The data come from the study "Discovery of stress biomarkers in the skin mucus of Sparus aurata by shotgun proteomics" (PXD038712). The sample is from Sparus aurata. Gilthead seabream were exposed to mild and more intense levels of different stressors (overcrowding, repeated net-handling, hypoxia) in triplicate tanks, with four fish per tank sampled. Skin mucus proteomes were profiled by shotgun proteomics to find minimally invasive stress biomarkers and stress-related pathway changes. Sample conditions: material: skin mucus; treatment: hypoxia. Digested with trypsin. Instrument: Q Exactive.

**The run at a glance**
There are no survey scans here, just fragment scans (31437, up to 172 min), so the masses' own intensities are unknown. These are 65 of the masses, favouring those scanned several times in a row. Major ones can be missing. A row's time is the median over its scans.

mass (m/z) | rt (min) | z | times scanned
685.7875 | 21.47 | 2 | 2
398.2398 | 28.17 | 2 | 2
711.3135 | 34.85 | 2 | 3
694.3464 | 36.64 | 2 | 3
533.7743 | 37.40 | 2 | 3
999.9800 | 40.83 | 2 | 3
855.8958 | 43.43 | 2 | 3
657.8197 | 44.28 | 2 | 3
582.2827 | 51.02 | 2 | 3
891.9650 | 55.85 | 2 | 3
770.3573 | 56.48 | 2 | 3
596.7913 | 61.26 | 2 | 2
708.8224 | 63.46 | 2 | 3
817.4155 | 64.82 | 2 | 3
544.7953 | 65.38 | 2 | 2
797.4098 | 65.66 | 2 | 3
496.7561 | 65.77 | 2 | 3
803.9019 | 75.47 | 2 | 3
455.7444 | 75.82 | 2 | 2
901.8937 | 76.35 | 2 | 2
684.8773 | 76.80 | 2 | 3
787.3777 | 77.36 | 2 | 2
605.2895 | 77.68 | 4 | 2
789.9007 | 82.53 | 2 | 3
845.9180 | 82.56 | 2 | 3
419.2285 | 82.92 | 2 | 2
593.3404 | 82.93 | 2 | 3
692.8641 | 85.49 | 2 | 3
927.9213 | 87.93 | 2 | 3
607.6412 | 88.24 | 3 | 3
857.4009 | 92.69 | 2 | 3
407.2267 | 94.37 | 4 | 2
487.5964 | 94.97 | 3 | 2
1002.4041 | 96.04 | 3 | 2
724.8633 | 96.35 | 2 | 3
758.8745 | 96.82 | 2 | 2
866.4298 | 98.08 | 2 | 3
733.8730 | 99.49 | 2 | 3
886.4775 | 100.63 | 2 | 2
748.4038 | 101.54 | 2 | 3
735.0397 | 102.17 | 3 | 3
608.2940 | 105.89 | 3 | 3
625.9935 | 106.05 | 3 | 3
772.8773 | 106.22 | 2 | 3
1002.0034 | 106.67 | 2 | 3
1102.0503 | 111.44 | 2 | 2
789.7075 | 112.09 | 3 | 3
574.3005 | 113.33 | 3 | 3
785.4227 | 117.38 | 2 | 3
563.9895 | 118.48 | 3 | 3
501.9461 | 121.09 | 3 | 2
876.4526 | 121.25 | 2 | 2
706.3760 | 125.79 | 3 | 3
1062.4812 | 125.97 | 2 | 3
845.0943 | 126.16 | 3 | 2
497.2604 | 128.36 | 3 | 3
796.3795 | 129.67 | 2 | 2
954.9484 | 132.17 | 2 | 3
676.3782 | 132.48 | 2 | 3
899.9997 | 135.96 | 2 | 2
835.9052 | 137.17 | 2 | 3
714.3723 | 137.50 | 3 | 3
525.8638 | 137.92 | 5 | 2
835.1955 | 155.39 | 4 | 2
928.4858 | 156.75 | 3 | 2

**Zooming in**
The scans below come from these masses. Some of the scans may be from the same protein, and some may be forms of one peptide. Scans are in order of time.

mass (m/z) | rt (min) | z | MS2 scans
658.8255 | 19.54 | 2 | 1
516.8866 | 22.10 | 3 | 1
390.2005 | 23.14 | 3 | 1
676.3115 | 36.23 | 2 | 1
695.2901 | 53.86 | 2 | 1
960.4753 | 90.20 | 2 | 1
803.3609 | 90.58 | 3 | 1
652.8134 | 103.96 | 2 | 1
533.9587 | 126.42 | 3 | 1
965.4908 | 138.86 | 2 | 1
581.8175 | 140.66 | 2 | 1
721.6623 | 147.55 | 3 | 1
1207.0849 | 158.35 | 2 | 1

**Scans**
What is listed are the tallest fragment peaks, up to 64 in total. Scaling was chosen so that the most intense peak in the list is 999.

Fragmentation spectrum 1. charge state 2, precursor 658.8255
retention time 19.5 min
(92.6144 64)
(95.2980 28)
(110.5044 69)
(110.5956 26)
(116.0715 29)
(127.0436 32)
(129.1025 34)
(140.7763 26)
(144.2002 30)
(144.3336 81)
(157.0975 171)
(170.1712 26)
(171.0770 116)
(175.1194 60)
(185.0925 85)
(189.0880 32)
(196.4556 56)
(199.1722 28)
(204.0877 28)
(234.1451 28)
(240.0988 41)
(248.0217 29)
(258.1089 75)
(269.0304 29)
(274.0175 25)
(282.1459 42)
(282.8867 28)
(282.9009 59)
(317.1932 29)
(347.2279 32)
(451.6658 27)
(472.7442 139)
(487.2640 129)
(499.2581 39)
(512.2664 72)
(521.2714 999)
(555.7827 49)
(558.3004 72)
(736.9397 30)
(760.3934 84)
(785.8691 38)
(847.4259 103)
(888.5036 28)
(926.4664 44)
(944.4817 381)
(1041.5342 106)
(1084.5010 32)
Explained peaks: [(175.1194, "y1+ +R"), (487.2640, "y4+ +PTN"), (558.3004, "y5+ +A"), (760.3934, "y7+ +TT"), (847.4259, "y8+ +S"), (944.4817, "y9+ +P"), (472.7442, "y9++"), (1041.5342, "y10+ +P"), (521.2714, "y10++"), (189.0880, "b2+ +ST"), (926.4664, "y9-H2O+"), (512.2664, "y10-H2O++"), (555.7827, "y11-H2O++"), (171.0770, "b2-H2O+"), (258.1089, "b3-H2O+"), (157.0975, "int(SP-CO)"), (185.0925, "int(SP)"), (282.1459, "int(SPP)")]
Putative peptide: STSPPSTTAPTNR (confident, 99%)
Protein: Signal transducing adaptor family member 2b (LOC115591280, A0A671TU26)

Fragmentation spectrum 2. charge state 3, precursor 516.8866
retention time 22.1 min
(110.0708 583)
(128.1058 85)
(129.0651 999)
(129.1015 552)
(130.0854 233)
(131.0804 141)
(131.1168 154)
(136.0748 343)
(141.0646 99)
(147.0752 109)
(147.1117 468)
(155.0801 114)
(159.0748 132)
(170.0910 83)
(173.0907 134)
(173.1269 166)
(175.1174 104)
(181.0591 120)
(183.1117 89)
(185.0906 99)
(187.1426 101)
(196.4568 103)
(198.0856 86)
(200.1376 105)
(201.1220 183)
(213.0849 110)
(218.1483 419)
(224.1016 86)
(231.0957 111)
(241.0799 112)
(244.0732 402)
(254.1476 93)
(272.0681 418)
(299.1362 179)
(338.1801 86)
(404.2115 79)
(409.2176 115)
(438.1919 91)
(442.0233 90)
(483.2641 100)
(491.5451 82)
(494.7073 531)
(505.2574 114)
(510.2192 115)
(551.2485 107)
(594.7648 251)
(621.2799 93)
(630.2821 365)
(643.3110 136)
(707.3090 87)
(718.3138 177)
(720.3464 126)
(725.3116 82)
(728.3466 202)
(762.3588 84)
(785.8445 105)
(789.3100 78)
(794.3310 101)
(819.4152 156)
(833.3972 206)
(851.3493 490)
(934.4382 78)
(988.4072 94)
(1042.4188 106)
Explained peaks: [(147.1117, "y1+ +K"), (218.1483, "y2+ +A"), (404.2115, "y4+ +GE"), (505.2574, "y5+ +T"), (794.3310, "y7+ +C[Carbamidomethyl]E"), (851.3493, "y8+ +G"), (988.4072, "y9+ +H"), (494.7073, "y9++"), (551.2485, "y10++ +L"), (594.7648, "y11++ +S"), (630.2821, "y12++ +A"), (129.1015, "y1-H2O+"), (130.0854, "y1-NH3+"), (200.1376, "y2-H2O+"), (201.1220, "y2-NH3+"), (621.2799, "y12-H2O++"), (272.0681, "b2-H2O+"), (338.1801, "int(SLH)"), (409.2176, "int(ASLH)"), (110.0708, "immonium H")]
Putative peptide: EC[Carbamidomethyl]ASLHGC[Carbamidomethyl]ETGEAK (confident, 99%)
Protein: Mono-ADP ribosylhydrolase 1 (MACROD1, A0A671X1P6)

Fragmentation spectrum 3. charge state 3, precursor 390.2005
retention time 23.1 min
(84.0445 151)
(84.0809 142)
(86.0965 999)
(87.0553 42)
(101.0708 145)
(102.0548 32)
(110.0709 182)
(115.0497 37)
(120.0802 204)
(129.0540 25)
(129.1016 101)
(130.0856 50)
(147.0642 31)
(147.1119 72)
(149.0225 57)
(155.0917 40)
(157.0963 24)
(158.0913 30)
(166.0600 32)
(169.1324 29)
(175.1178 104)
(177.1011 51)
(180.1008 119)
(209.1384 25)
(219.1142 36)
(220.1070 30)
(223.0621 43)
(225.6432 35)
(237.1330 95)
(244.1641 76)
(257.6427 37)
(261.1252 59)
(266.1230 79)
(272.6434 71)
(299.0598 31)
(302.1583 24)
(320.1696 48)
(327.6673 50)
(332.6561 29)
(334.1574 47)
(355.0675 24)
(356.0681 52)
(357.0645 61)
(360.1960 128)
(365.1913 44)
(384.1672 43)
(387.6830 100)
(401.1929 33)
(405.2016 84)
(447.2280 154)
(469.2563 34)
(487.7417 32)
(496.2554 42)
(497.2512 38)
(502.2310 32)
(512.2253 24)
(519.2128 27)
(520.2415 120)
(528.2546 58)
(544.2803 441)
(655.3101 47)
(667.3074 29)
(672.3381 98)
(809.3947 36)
Explained peaks: [(175.1178, "y1+ +R"), (447.2280, "y5+"), (544.2803, "y6+ +P"), (272.6434, "y6++"), (672.3381, "y7+ +Q"), (528.2546, "y10++ +M[Oxidation]VH"), (261.1252, "b2+ +IM[Oxidation]"), (360.1960, "b3+ +V"), (497.2512, "b4+ +H"), (809.3947, "b7+ +QPS"), (405.2016, "b7++"), (158.0913, "y1-NH3+"), (655.3101, "y7-NH3+"), (327.6673, "y7-H2O++"), (496.2554, "y10-CH4SO++"), (469.2563, "a4+"), (87.0553, "int(GG-CO)"), (115.0497, "int(GG)"), (209.1384, "int(VH-CO)"), (237.1330, "int(VH)"), (266.1230, "int(HQ)"), (365.1913, "int(VHQ)"), (384.1672, "int(M[Oxidation]VH)"), (512.2253, "int(M[Oxidation]VHQ)"), (84.0445, "immonium Q-NH3"), (86.0965, "immonium L/I"), (101.0708, "immonium Q"), (110.0709, "immonium H")]
Putative peptide: IM[Oxidation]VHQPSGGAR (confident, 99%)
Protein: ATP-dependent Clp protease proteolytic subunit (CLPP, A0A671TYB9)

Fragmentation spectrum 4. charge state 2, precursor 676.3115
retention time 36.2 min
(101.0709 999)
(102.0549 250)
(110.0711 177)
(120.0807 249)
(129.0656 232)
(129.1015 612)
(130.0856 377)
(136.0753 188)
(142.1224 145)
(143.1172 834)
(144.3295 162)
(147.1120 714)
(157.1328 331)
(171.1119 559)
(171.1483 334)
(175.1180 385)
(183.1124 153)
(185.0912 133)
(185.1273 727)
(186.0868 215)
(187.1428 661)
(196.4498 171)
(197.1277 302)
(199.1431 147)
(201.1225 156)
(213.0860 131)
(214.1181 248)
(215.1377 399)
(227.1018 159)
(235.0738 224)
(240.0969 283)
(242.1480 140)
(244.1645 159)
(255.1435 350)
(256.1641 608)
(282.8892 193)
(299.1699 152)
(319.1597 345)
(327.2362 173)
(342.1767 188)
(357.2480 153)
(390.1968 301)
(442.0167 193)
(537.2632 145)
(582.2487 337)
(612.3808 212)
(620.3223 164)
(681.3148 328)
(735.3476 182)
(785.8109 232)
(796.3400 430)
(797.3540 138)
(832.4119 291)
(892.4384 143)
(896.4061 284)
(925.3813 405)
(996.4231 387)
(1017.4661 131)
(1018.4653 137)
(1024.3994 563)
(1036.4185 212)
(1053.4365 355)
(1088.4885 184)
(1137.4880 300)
Explained peaks: [(147.1120, "y1+ +K"), (319.1597, "y3+ +GD"), (390.1968, "y4+ +A"), (537.2632, "y5+ +F"), (681.3148, "y7+ +GS"), (796.3400, "y8+ +D"), (925.3813, "y9+ +E"), (1053.4365, "y10+ +Q"), (171.1119, "b2+ +GL"), (299.1699, "b3+ +Q"), (129.1015, "y1-H2O+"), (130.0856, "y1-NH3+"), (1036.4185, "y10-NH3+"), (582.2487, "y11-H2O++"), (143.1172, "a2+"), (101.0709, "immonium Q"), (102.0549, "immonium E"), (120.0807, "immonium F")]
Putative peptide: GLQQEDGSFAGDK (confident, 99%)
Protein: Geranylgeranyl transferase type-2 subunit beta (RABGGTB, A0A671WIG0)

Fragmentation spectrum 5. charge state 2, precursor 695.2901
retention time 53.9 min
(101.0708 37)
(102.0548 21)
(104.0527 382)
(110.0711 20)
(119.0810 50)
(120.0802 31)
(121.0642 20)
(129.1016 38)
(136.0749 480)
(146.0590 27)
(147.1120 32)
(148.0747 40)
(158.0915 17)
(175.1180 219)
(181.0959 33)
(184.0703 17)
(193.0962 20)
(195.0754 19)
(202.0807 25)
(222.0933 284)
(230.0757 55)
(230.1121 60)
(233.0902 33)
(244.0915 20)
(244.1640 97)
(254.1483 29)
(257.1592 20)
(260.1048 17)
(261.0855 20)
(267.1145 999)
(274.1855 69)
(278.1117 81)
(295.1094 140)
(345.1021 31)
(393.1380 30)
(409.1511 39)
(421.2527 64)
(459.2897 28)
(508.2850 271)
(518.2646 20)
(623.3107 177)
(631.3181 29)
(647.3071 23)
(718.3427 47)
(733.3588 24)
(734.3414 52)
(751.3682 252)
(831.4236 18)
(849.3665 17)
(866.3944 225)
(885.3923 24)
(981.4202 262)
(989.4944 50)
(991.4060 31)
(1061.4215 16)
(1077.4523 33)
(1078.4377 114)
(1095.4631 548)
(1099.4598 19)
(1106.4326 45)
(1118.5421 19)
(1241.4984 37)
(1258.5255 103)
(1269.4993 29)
Explained peaks: [(175.1180, "y1+ +R"), (274.1855, "y2+ +V"), (421.2527, "y3+ +F"), (508.2850, "y4+ +S"), (623.3107, "y5+ +D"), (751.3682, "y6+ +Q"), (866.3944, "y7+ +D"), (981.4202, "y8+ +D"), (1095.4631, "y9+ +N"), (1258.5255, "y10+ +Y"), (295.1094, "b2+ +MY"), (409.1511, "b3+ +N"), (158.0915, "y1-NH3+"), (257.1592, "y2-NH3+"), (733.3588, "y6-H2O+"), (734.3414, "y6-NH3+"), (849.3665, "y7-NH3+"), (1077.4523, "y9-H2O+"), (1078.4377, "y9-NH3+"), (1241.4984, "y10-NH3+"), (267.1145, "a2+"), (202.0807, "int(ND-CO)"), (230.0757, "int(ND)"), (244.0915, "int(DQ)"), (278.1117, "int(YN)"), (345.1021, "int(NDD)"), (393.1380, "int(YND)"), (101.0708, "immonium Q"), (104.0527, "immonium M"), (120.0802, "immonium F"), (136.0749, "immonium Y")]
Putative peptide: MYNDDQDSFVR (confident, 99%)
Protein: Bryoporin-like (LOC115571286, A0A671XID9)
Looks chimeric with: ASLEGTLAETQNR (2+, m/z 695.35): y4+ 518.2646, y5+ 647.3071, y6+ 718.3427, y7+ 831.4236, y9+ 989.4944, y10+ 1118.5421

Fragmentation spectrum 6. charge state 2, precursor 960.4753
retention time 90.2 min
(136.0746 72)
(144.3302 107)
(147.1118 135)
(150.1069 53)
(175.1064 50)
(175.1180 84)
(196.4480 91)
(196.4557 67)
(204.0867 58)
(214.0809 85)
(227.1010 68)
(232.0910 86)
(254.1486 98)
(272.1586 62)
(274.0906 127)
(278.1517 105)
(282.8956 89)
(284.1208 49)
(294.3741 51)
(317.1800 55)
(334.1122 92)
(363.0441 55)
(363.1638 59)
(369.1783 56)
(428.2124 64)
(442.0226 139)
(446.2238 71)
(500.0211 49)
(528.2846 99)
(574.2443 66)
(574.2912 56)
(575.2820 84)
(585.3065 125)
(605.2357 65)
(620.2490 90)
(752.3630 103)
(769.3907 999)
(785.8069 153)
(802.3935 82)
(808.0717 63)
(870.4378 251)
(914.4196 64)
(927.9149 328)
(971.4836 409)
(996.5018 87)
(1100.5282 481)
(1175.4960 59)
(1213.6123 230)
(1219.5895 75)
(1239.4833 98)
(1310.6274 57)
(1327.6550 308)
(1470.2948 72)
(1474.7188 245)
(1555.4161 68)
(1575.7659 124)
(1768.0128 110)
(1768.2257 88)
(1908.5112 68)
Explained peaks: [(175.1180, "y1+ +R"), (528.2846, "y4+ +PQQ"), (585.3065, "y5+ +G"), (769.3907, "y7+ +PS"), (870.4378, "y8+ +T"), (971.4836, "y9+ +T"), (1100.5282, "y10+ +E"), (1213.6123, "y11+ +L"), (1327.6550, "y12+ +N"), (1474.7188, "y13+ +F"), (1575.7659, "y14+ +T"), (232.0910, "b3+ +SSG"), (446.2238, "b5+ +LT"), (752.3630, "y7-NH3+"), (1310.6274, "y12-NH3+"), (214.0809, "b3-H2O+"), (428.2124, "b5-H2O+"), (575.2820, "b6-H2O+"), (254.1486, "int(GLT-H2O)"), (272.1586, "int(GLT)"), (363.1638, "int(TFN)")]
Putative peptide: SSGLTFNLETTPSGPQQR (confident, 99%)
Protein: Protein scribble homolog (SCRIB, A0A671XUT5)

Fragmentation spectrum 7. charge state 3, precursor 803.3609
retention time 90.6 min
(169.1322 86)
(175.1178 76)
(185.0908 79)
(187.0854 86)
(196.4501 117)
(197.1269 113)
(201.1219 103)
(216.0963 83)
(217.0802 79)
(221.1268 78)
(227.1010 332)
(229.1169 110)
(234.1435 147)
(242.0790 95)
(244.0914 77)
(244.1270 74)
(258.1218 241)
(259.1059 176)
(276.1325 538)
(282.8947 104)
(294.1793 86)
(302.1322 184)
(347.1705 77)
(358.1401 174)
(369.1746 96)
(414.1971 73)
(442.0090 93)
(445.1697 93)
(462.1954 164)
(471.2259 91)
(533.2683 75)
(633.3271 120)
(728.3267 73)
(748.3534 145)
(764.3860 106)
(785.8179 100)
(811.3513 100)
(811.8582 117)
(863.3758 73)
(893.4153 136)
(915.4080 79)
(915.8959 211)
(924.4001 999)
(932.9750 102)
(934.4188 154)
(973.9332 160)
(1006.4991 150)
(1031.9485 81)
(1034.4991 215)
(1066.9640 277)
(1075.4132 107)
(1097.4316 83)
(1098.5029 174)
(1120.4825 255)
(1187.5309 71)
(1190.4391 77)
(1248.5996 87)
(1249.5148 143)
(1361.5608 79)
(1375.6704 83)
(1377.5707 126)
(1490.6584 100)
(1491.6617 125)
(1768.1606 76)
Explained peaks: [(234.1435, "y2+ +SK"), (633.3271, "y5+ +RDQ"), (748.3534, "y6+ +D"), (863.3758, "y7+ +D"), (934.4188, "y8+ +A"), (1120.4825, "y10+ +GE"), (1249.5148, "y11+ +E"), (1377.5707, "y12+ +Q"), (1490.6584, "y13+ +L"), (811.3513, "y14++ +M"), (924.4001, "y16++ +PE"), (973.9332, "y17++ +V"), (1066.9640, "y19++ +AD"), (276.1325, "b2+ +FQ"), (347.1705, "b3+ +A"), (462.1954, "b4+ +D"), (915.8959, "y16-NH3++"), (258.1218, "b2-H2O+"), (259.1059, "b2-NH3+"), (445.1697, "b4-NH3+"), (169.1322, "int(VP-CO)"), (197.1269, "int(VP)"), (216.0963, "int(QS)"), (227.1010, "int(PE)"), (244.0914, "int(DQ)"), (358.1401, "int(PEM)"), (414.1971, "int(QADV)"), (471.2259, "int(PEML)"), (728.3267, "int(PEMLQE)"), (811.8582, "y14++ isotope"), (1491.6617, "y13+ isotope")]
Putative peptide: FQADVPEMLQEGEADDRDQSK (confident, 99%)
Protein: Metastasis associated 1 family, member 3 (MTA3, A0A671YVG9)

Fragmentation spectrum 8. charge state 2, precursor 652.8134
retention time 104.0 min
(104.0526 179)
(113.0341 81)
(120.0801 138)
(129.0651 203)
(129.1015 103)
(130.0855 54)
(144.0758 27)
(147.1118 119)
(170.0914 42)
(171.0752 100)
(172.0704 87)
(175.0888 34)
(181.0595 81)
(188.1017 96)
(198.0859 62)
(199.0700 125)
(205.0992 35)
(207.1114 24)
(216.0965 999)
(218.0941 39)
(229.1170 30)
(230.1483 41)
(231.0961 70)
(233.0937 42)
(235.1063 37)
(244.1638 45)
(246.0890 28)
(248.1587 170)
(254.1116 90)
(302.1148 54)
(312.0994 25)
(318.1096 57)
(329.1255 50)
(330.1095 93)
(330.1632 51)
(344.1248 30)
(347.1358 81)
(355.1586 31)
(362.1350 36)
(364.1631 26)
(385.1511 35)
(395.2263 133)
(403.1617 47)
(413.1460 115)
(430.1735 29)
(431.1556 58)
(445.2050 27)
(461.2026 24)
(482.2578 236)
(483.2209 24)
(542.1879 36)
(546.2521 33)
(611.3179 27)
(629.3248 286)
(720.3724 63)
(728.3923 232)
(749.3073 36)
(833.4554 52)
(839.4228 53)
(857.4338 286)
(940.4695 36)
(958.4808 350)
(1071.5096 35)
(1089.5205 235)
Explained peaks: [(147.1118, "y1+ +K"), (248.1587, "y2+ +T"), (395.2263, "y3+ +F"), (482.2578, "y4+ +S"), (629.3248, "y5+ +F"), (728.3923, "y6+ +V"), (857.4338, "y7+ +E"), (958.4808, "y8+ +T"), (1089.5205, "y9+ +M"), (216.0965, "b2+ +TN"), (347.1358, "b3+ +M"), (129.1015, "y1-H2O+"), (130.0855, "y1-NH3+"), (230.1483, "y2-H2O+"), (611.3179, "y5-H2O+"), (839.4228, "y7-H2O+"), (940.4695, "y8-H2O+"), (1071.5096, "y9-H2O+"), (198.0859, "b2-H2O+"), (199.0700, "b2-NH3+"), (329.1255, "b3-H2O+"), (330.1095, "b3-NH3+"), (430.1735, "b4-H2O+"), (431.1556, "b4-NH3+"), (188.1017, "a2+"), (205.0992, "int(MT-CO)"), (207.1114, "int(FS-CO)"), (218.0941, "int(NM-CO)"), (229.1170, "int(EV)"), (231.0961, "int(TE)"), (233.0937, "int(MT)"), (235.1063, "int(FS)"), (246.0890, "int(NM)"), (330.1632, "int(TEV)"), (344.1248, "int(MTE-H2O)"), (362.1350, "int(MTE)"), (461.2026, "int(MTEV)"), (483.2209, "int(FSFT)"), (104.0526, "immonium M"), (120.0801, "immonium F")]
Putative peptide: TNMTEVFSFTK (confident, 99%)
Protein: Bryoporin-like (LOC115571286, A0A671XID9)

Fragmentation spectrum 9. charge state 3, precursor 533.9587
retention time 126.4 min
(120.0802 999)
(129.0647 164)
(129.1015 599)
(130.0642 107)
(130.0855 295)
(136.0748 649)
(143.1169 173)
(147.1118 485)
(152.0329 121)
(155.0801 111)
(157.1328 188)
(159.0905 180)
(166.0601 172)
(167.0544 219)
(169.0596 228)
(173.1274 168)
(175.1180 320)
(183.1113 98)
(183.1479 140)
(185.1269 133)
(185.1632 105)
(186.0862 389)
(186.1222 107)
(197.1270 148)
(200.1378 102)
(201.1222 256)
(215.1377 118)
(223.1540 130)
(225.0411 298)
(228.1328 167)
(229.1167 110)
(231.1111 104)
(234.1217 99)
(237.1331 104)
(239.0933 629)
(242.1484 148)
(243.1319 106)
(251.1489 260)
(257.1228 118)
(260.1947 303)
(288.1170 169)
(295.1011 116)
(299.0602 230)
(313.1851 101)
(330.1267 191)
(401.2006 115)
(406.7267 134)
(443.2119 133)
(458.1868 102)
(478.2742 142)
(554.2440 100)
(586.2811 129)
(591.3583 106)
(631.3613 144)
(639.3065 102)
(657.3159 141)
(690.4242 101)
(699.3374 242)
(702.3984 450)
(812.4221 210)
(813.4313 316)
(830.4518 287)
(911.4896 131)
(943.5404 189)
Explained peaks: [(147.1118, "y1+ +K"), (260.1947, "y2+ +L"), (631.3613, "y5+ +EEI"), (702.3984, "y6+ +A"), (830.4518, "y7+ +Q"), (943.5404, "y8+ +I"), (186.0862, "b2+ +GQ"), (257.1228, "b3+ +A"), (586.2811, "b6+ +TDI"), (657.3159, "b7+ +A"), (129.1015, "y1-H2O+"), (130.0855, "y1-NH3+"), (813.4313, "y7-NH3+"), (406.7267, "y7-H2O++"), (169.0596, "b2-NH3+"), (639.3065, "b7-H2O+"), (288.1170, "int(ATD)"), (313.1851, "int(AIQ)"), (330.1267, "int(AEE)"), (401.2006, "int(ATDI)"), (443.2119, "int(AEEI)"), (458.1868, "int(QAEE)")]
Putative peptide: GQATDIAIQAEEILK (confident, 99%)
Protein: ATP-dependent Clp protease proteolytic subunit (CLPP, A0A671TYB9)

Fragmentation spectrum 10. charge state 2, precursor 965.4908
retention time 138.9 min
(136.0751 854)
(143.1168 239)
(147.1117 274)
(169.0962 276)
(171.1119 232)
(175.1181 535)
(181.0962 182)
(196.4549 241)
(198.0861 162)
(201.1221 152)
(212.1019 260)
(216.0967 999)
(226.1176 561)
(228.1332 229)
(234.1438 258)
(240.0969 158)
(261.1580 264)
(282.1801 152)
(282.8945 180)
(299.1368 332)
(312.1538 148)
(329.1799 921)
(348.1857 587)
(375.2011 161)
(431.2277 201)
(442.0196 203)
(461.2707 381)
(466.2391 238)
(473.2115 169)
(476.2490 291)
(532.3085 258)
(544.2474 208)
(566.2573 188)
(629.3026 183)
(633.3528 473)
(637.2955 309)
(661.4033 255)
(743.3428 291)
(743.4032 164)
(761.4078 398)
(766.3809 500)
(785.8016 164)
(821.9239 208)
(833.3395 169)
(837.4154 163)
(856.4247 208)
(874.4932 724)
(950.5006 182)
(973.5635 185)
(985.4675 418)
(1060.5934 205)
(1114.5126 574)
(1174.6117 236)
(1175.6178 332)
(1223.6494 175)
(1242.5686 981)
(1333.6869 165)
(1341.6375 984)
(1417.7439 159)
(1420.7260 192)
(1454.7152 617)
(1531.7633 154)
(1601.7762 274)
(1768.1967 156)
Explained peaks: [(175.1181, "y1+ +R"), (466.2391, "y3+ +YQ"), (629.3026, "y4+ +Y"), (743.3428, "y5+ +N"), (856.4247, "y6+ +L"), (985.4675, "y7+ +E"), (1114.5126, "y8+ +E"), (1242.5686, "y9+ +Q"), (1341.6375, "y10+ +V"), (1454.7152, "y11+ +L"), (1601.7762, "y12+ +F"), (216.0967, "b2+ +TN"), (329.1799, "b3+ +L"), (476.2490, "b4+ +F"), (198.0861, "b2-H2O+"), (312.1538, "b3-NH3+"), (228.1332, "int(NL)"), (261.1580, "int(LF)"), (375.2011, "int(NLF)"), (136.0751, "immonium Y")]
Putative peptide: TNLFLVQEELNYYQR (confident, 99%)
Protein: RILP-like protein 2 (rilp, A0A671XL02)

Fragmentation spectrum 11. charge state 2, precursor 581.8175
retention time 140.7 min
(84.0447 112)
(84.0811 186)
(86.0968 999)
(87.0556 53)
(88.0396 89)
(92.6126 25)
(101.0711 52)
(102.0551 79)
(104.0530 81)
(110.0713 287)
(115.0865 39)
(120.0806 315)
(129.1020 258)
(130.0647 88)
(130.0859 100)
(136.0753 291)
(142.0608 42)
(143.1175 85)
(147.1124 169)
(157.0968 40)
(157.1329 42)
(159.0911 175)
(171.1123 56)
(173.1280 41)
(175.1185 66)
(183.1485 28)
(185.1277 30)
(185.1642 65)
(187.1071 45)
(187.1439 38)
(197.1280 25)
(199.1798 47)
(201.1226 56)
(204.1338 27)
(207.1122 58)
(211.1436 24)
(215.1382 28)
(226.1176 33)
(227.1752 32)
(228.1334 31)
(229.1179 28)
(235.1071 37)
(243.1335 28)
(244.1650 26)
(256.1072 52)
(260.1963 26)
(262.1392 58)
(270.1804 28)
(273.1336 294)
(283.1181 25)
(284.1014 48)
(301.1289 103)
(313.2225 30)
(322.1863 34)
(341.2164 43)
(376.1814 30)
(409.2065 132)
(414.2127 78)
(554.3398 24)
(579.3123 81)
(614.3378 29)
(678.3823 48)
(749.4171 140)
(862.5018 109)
Explained peaks: [(147.1124, "y1+ +K"), (262.1392, "y2+ +D"), (409.2065, "y3+ +F"), (579.3123, "y5+ +GI"), (678.3823, "y6+ +V"), (749.4171, "y7+ +A"), (862.5018, "y8+ +L"), (301.1289, "b2+ +NW"), (414.2127, "b3+ +L"), (129.1020, "y1-H2O+"), (130.0859, "y1-NH3+"), (283.1181, "b2-H2O+"), (284.1014, "b2-NH3+"), (87.0556, "a1+"), (273.1336, "a2+"), (143.1175, "int(AV-CO)"), (157.0968, "int(VG)"), (157.1329, "int(LA-CO)"), (171.1123, "int(AV)"), (185.1277, "int(LA)"), (228.1334, "int(AVG)"), (270.1804, "int(VGI)"), (341.2164, "int(LAVG)"), (84.0811, "immonium K-NH3"), (86.0968, "immonium L/I"), (88.0396, "immonium D"), (120.0806, "immonium F"), (159.0911, "immonium W")]
Putative peptide: NWLAVGIFDK (confident, 99%)
Protein: Bryoporin-like (LOC115571286, A0A671XID9)

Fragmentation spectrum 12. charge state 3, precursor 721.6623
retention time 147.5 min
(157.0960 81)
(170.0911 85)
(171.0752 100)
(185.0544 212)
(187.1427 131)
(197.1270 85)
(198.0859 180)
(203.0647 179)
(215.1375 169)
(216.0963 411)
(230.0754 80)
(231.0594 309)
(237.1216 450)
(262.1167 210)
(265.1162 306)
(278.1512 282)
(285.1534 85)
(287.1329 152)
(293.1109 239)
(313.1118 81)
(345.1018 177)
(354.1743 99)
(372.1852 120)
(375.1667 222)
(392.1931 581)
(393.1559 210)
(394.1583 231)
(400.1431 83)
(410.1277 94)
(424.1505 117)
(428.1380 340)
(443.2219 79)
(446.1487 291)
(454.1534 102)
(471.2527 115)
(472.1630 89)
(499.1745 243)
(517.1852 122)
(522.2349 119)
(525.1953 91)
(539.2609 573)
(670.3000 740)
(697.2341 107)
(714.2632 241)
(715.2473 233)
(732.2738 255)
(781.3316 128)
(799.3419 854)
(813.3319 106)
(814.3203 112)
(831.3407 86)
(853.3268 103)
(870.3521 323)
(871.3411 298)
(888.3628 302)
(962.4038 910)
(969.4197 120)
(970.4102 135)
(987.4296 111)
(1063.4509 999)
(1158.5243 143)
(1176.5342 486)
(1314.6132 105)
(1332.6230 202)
Explained peaks: [(278.1512, "y2+ +MK"), (392.1931, "y3+ +N"), (539.2609, "y4+ +F"), (670.3000, "y5+ +M"), (799.3419, "y6+ +E"), (962.4038, "y7+ +Y"), (1063.4509, "y8+ +T"), (1176.5342, "y9+ +L"), (1332.6230, "y11+ +GV"), (231.0594, "b2+ +DD"), (345.1018, "b3+ +N"), (446.1487, "b4+ +T"), (517.1852, "b5+ +A"), (732.2738, "b8+ +SGA"), (831.3407, "b9+ +V"), (888.3628, "b10+ +G"), (987.4296, "b11+ +V"), (375.1667, "y3-NH3+"), (522.2349, "y4-NH3+"), (781.3316, "y6-H2O+"), (1158.5243, "y9-H2O+"), (1314.6132, "y11-H2O+"), (428.1380, "b4-H2O+"), (499.1745, "b5-H2O+"), (714.2632, "b8-H2O+"), (715.2473, "b8-NH3+"), (813.3319, "b9-H2O+"), (814.3203, "b9-NH3+"), (870.3521, "b10-H2O+"), (871.3411, "b10-NH3+"), (969.4197, "b11-H2O+"), (970.4102, "b11-NH3+"), (203.0647, "a2+"), (157.0960, "int(VG)"), (187.1427, "int(LT-CO)"), (197.1270, "int(LT-H2O)"), (198.0859, "int(NT-H2O)"), (215.1375, "int(LT)"), (216.0963, "int(NT)"), (230.0754, "int(DN)"), (237.1216, "int(TY-CO)"), (262.1167, "int(FN)"), (265.1162, "int(TY)"), (285.1534, "int(GAVG)"), (287.1329, "int(NTA)"), (293.1109, "int(YE)"), (393.1559, "int(MFN)"), (394.1583, "int(TYE)"), (424.1505, "int(YEM)"), (525.1953, "int(TYEM)")]
Putative peptide: DDNTASGAVGVLTYEMFNMK (confident, 99%)
Protein: Bryoporin-like (LOC115571286, A0A671XID9)

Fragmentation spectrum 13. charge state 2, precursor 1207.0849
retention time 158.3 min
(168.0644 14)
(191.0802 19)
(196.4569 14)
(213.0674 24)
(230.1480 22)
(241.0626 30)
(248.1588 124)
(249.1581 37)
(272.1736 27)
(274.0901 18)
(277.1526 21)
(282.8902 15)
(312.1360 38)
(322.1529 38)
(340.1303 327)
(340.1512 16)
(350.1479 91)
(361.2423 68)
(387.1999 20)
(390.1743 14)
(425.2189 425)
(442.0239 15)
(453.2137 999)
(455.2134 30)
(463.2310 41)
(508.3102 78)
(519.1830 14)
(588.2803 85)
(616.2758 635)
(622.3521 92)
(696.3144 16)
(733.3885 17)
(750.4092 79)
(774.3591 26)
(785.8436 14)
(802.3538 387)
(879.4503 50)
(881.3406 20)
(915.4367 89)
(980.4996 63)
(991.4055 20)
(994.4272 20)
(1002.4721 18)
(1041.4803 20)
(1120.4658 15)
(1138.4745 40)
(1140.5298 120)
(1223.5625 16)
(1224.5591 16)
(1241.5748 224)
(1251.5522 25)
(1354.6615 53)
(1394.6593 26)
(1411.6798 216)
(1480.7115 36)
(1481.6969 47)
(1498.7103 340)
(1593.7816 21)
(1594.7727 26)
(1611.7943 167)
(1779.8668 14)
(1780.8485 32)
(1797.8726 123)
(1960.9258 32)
Explained peaks: -
Putative peptide: none found

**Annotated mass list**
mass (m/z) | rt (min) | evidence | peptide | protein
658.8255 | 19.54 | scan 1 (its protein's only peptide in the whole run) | STSPPSTTAPTNR | Signal transducing adaptor family member 2b (A0A671TU26) (rests on one peptide)
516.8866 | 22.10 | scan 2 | EC[Carbamidomethyl]ASLHGC[Carbamidomethyl]ETGEAK | MACROD1
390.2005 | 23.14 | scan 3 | IM[Oxidation]VHQPSGGAR | CLPP
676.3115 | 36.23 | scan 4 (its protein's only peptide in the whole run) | GLQQEDGSFAGDK | RABGGTB (rests on one peptide)
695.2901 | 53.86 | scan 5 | MYNDDQDSFVR | Bryoporin-like (A0A671XID9)
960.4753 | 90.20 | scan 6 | SSGLTFNLETTPSGPQQR | SCRIB
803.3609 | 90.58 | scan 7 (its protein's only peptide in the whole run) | FQADVPEMLQEGEADDRDQSK | MTA3 (rests on one peptide)
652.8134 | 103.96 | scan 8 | TNMTEVFSFTK | Bryoporin-like (A0A671XID9)
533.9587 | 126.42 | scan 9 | GQATDIAIQAEEILK | CLPP
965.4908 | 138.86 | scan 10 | TNLFLVQEELNYYQR | rilp
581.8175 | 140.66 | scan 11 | NWLAVGIFDK | Bryoporin-like (A0A671XID9)
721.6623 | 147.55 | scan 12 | DDNTASGAVGVLTYEMFNMK | Bryoporin-like (A0A671XID9)
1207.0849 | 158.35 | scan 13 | unassigned | -

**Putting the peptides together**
- Scans 3 and 9: 2 peptides of ATP-dependent Clp protease proteolytic subunit (CLPP, A0A671TYB9). These scans cover residues 147-172 of its 267 residues.
- Scans 5, 8, 11 and 12: 4 peptides of Bryoporin-like (LOC115571286, A0A671XID9). These scans cover residues 53-83, 106-115 and 127-137 of its 174 residues.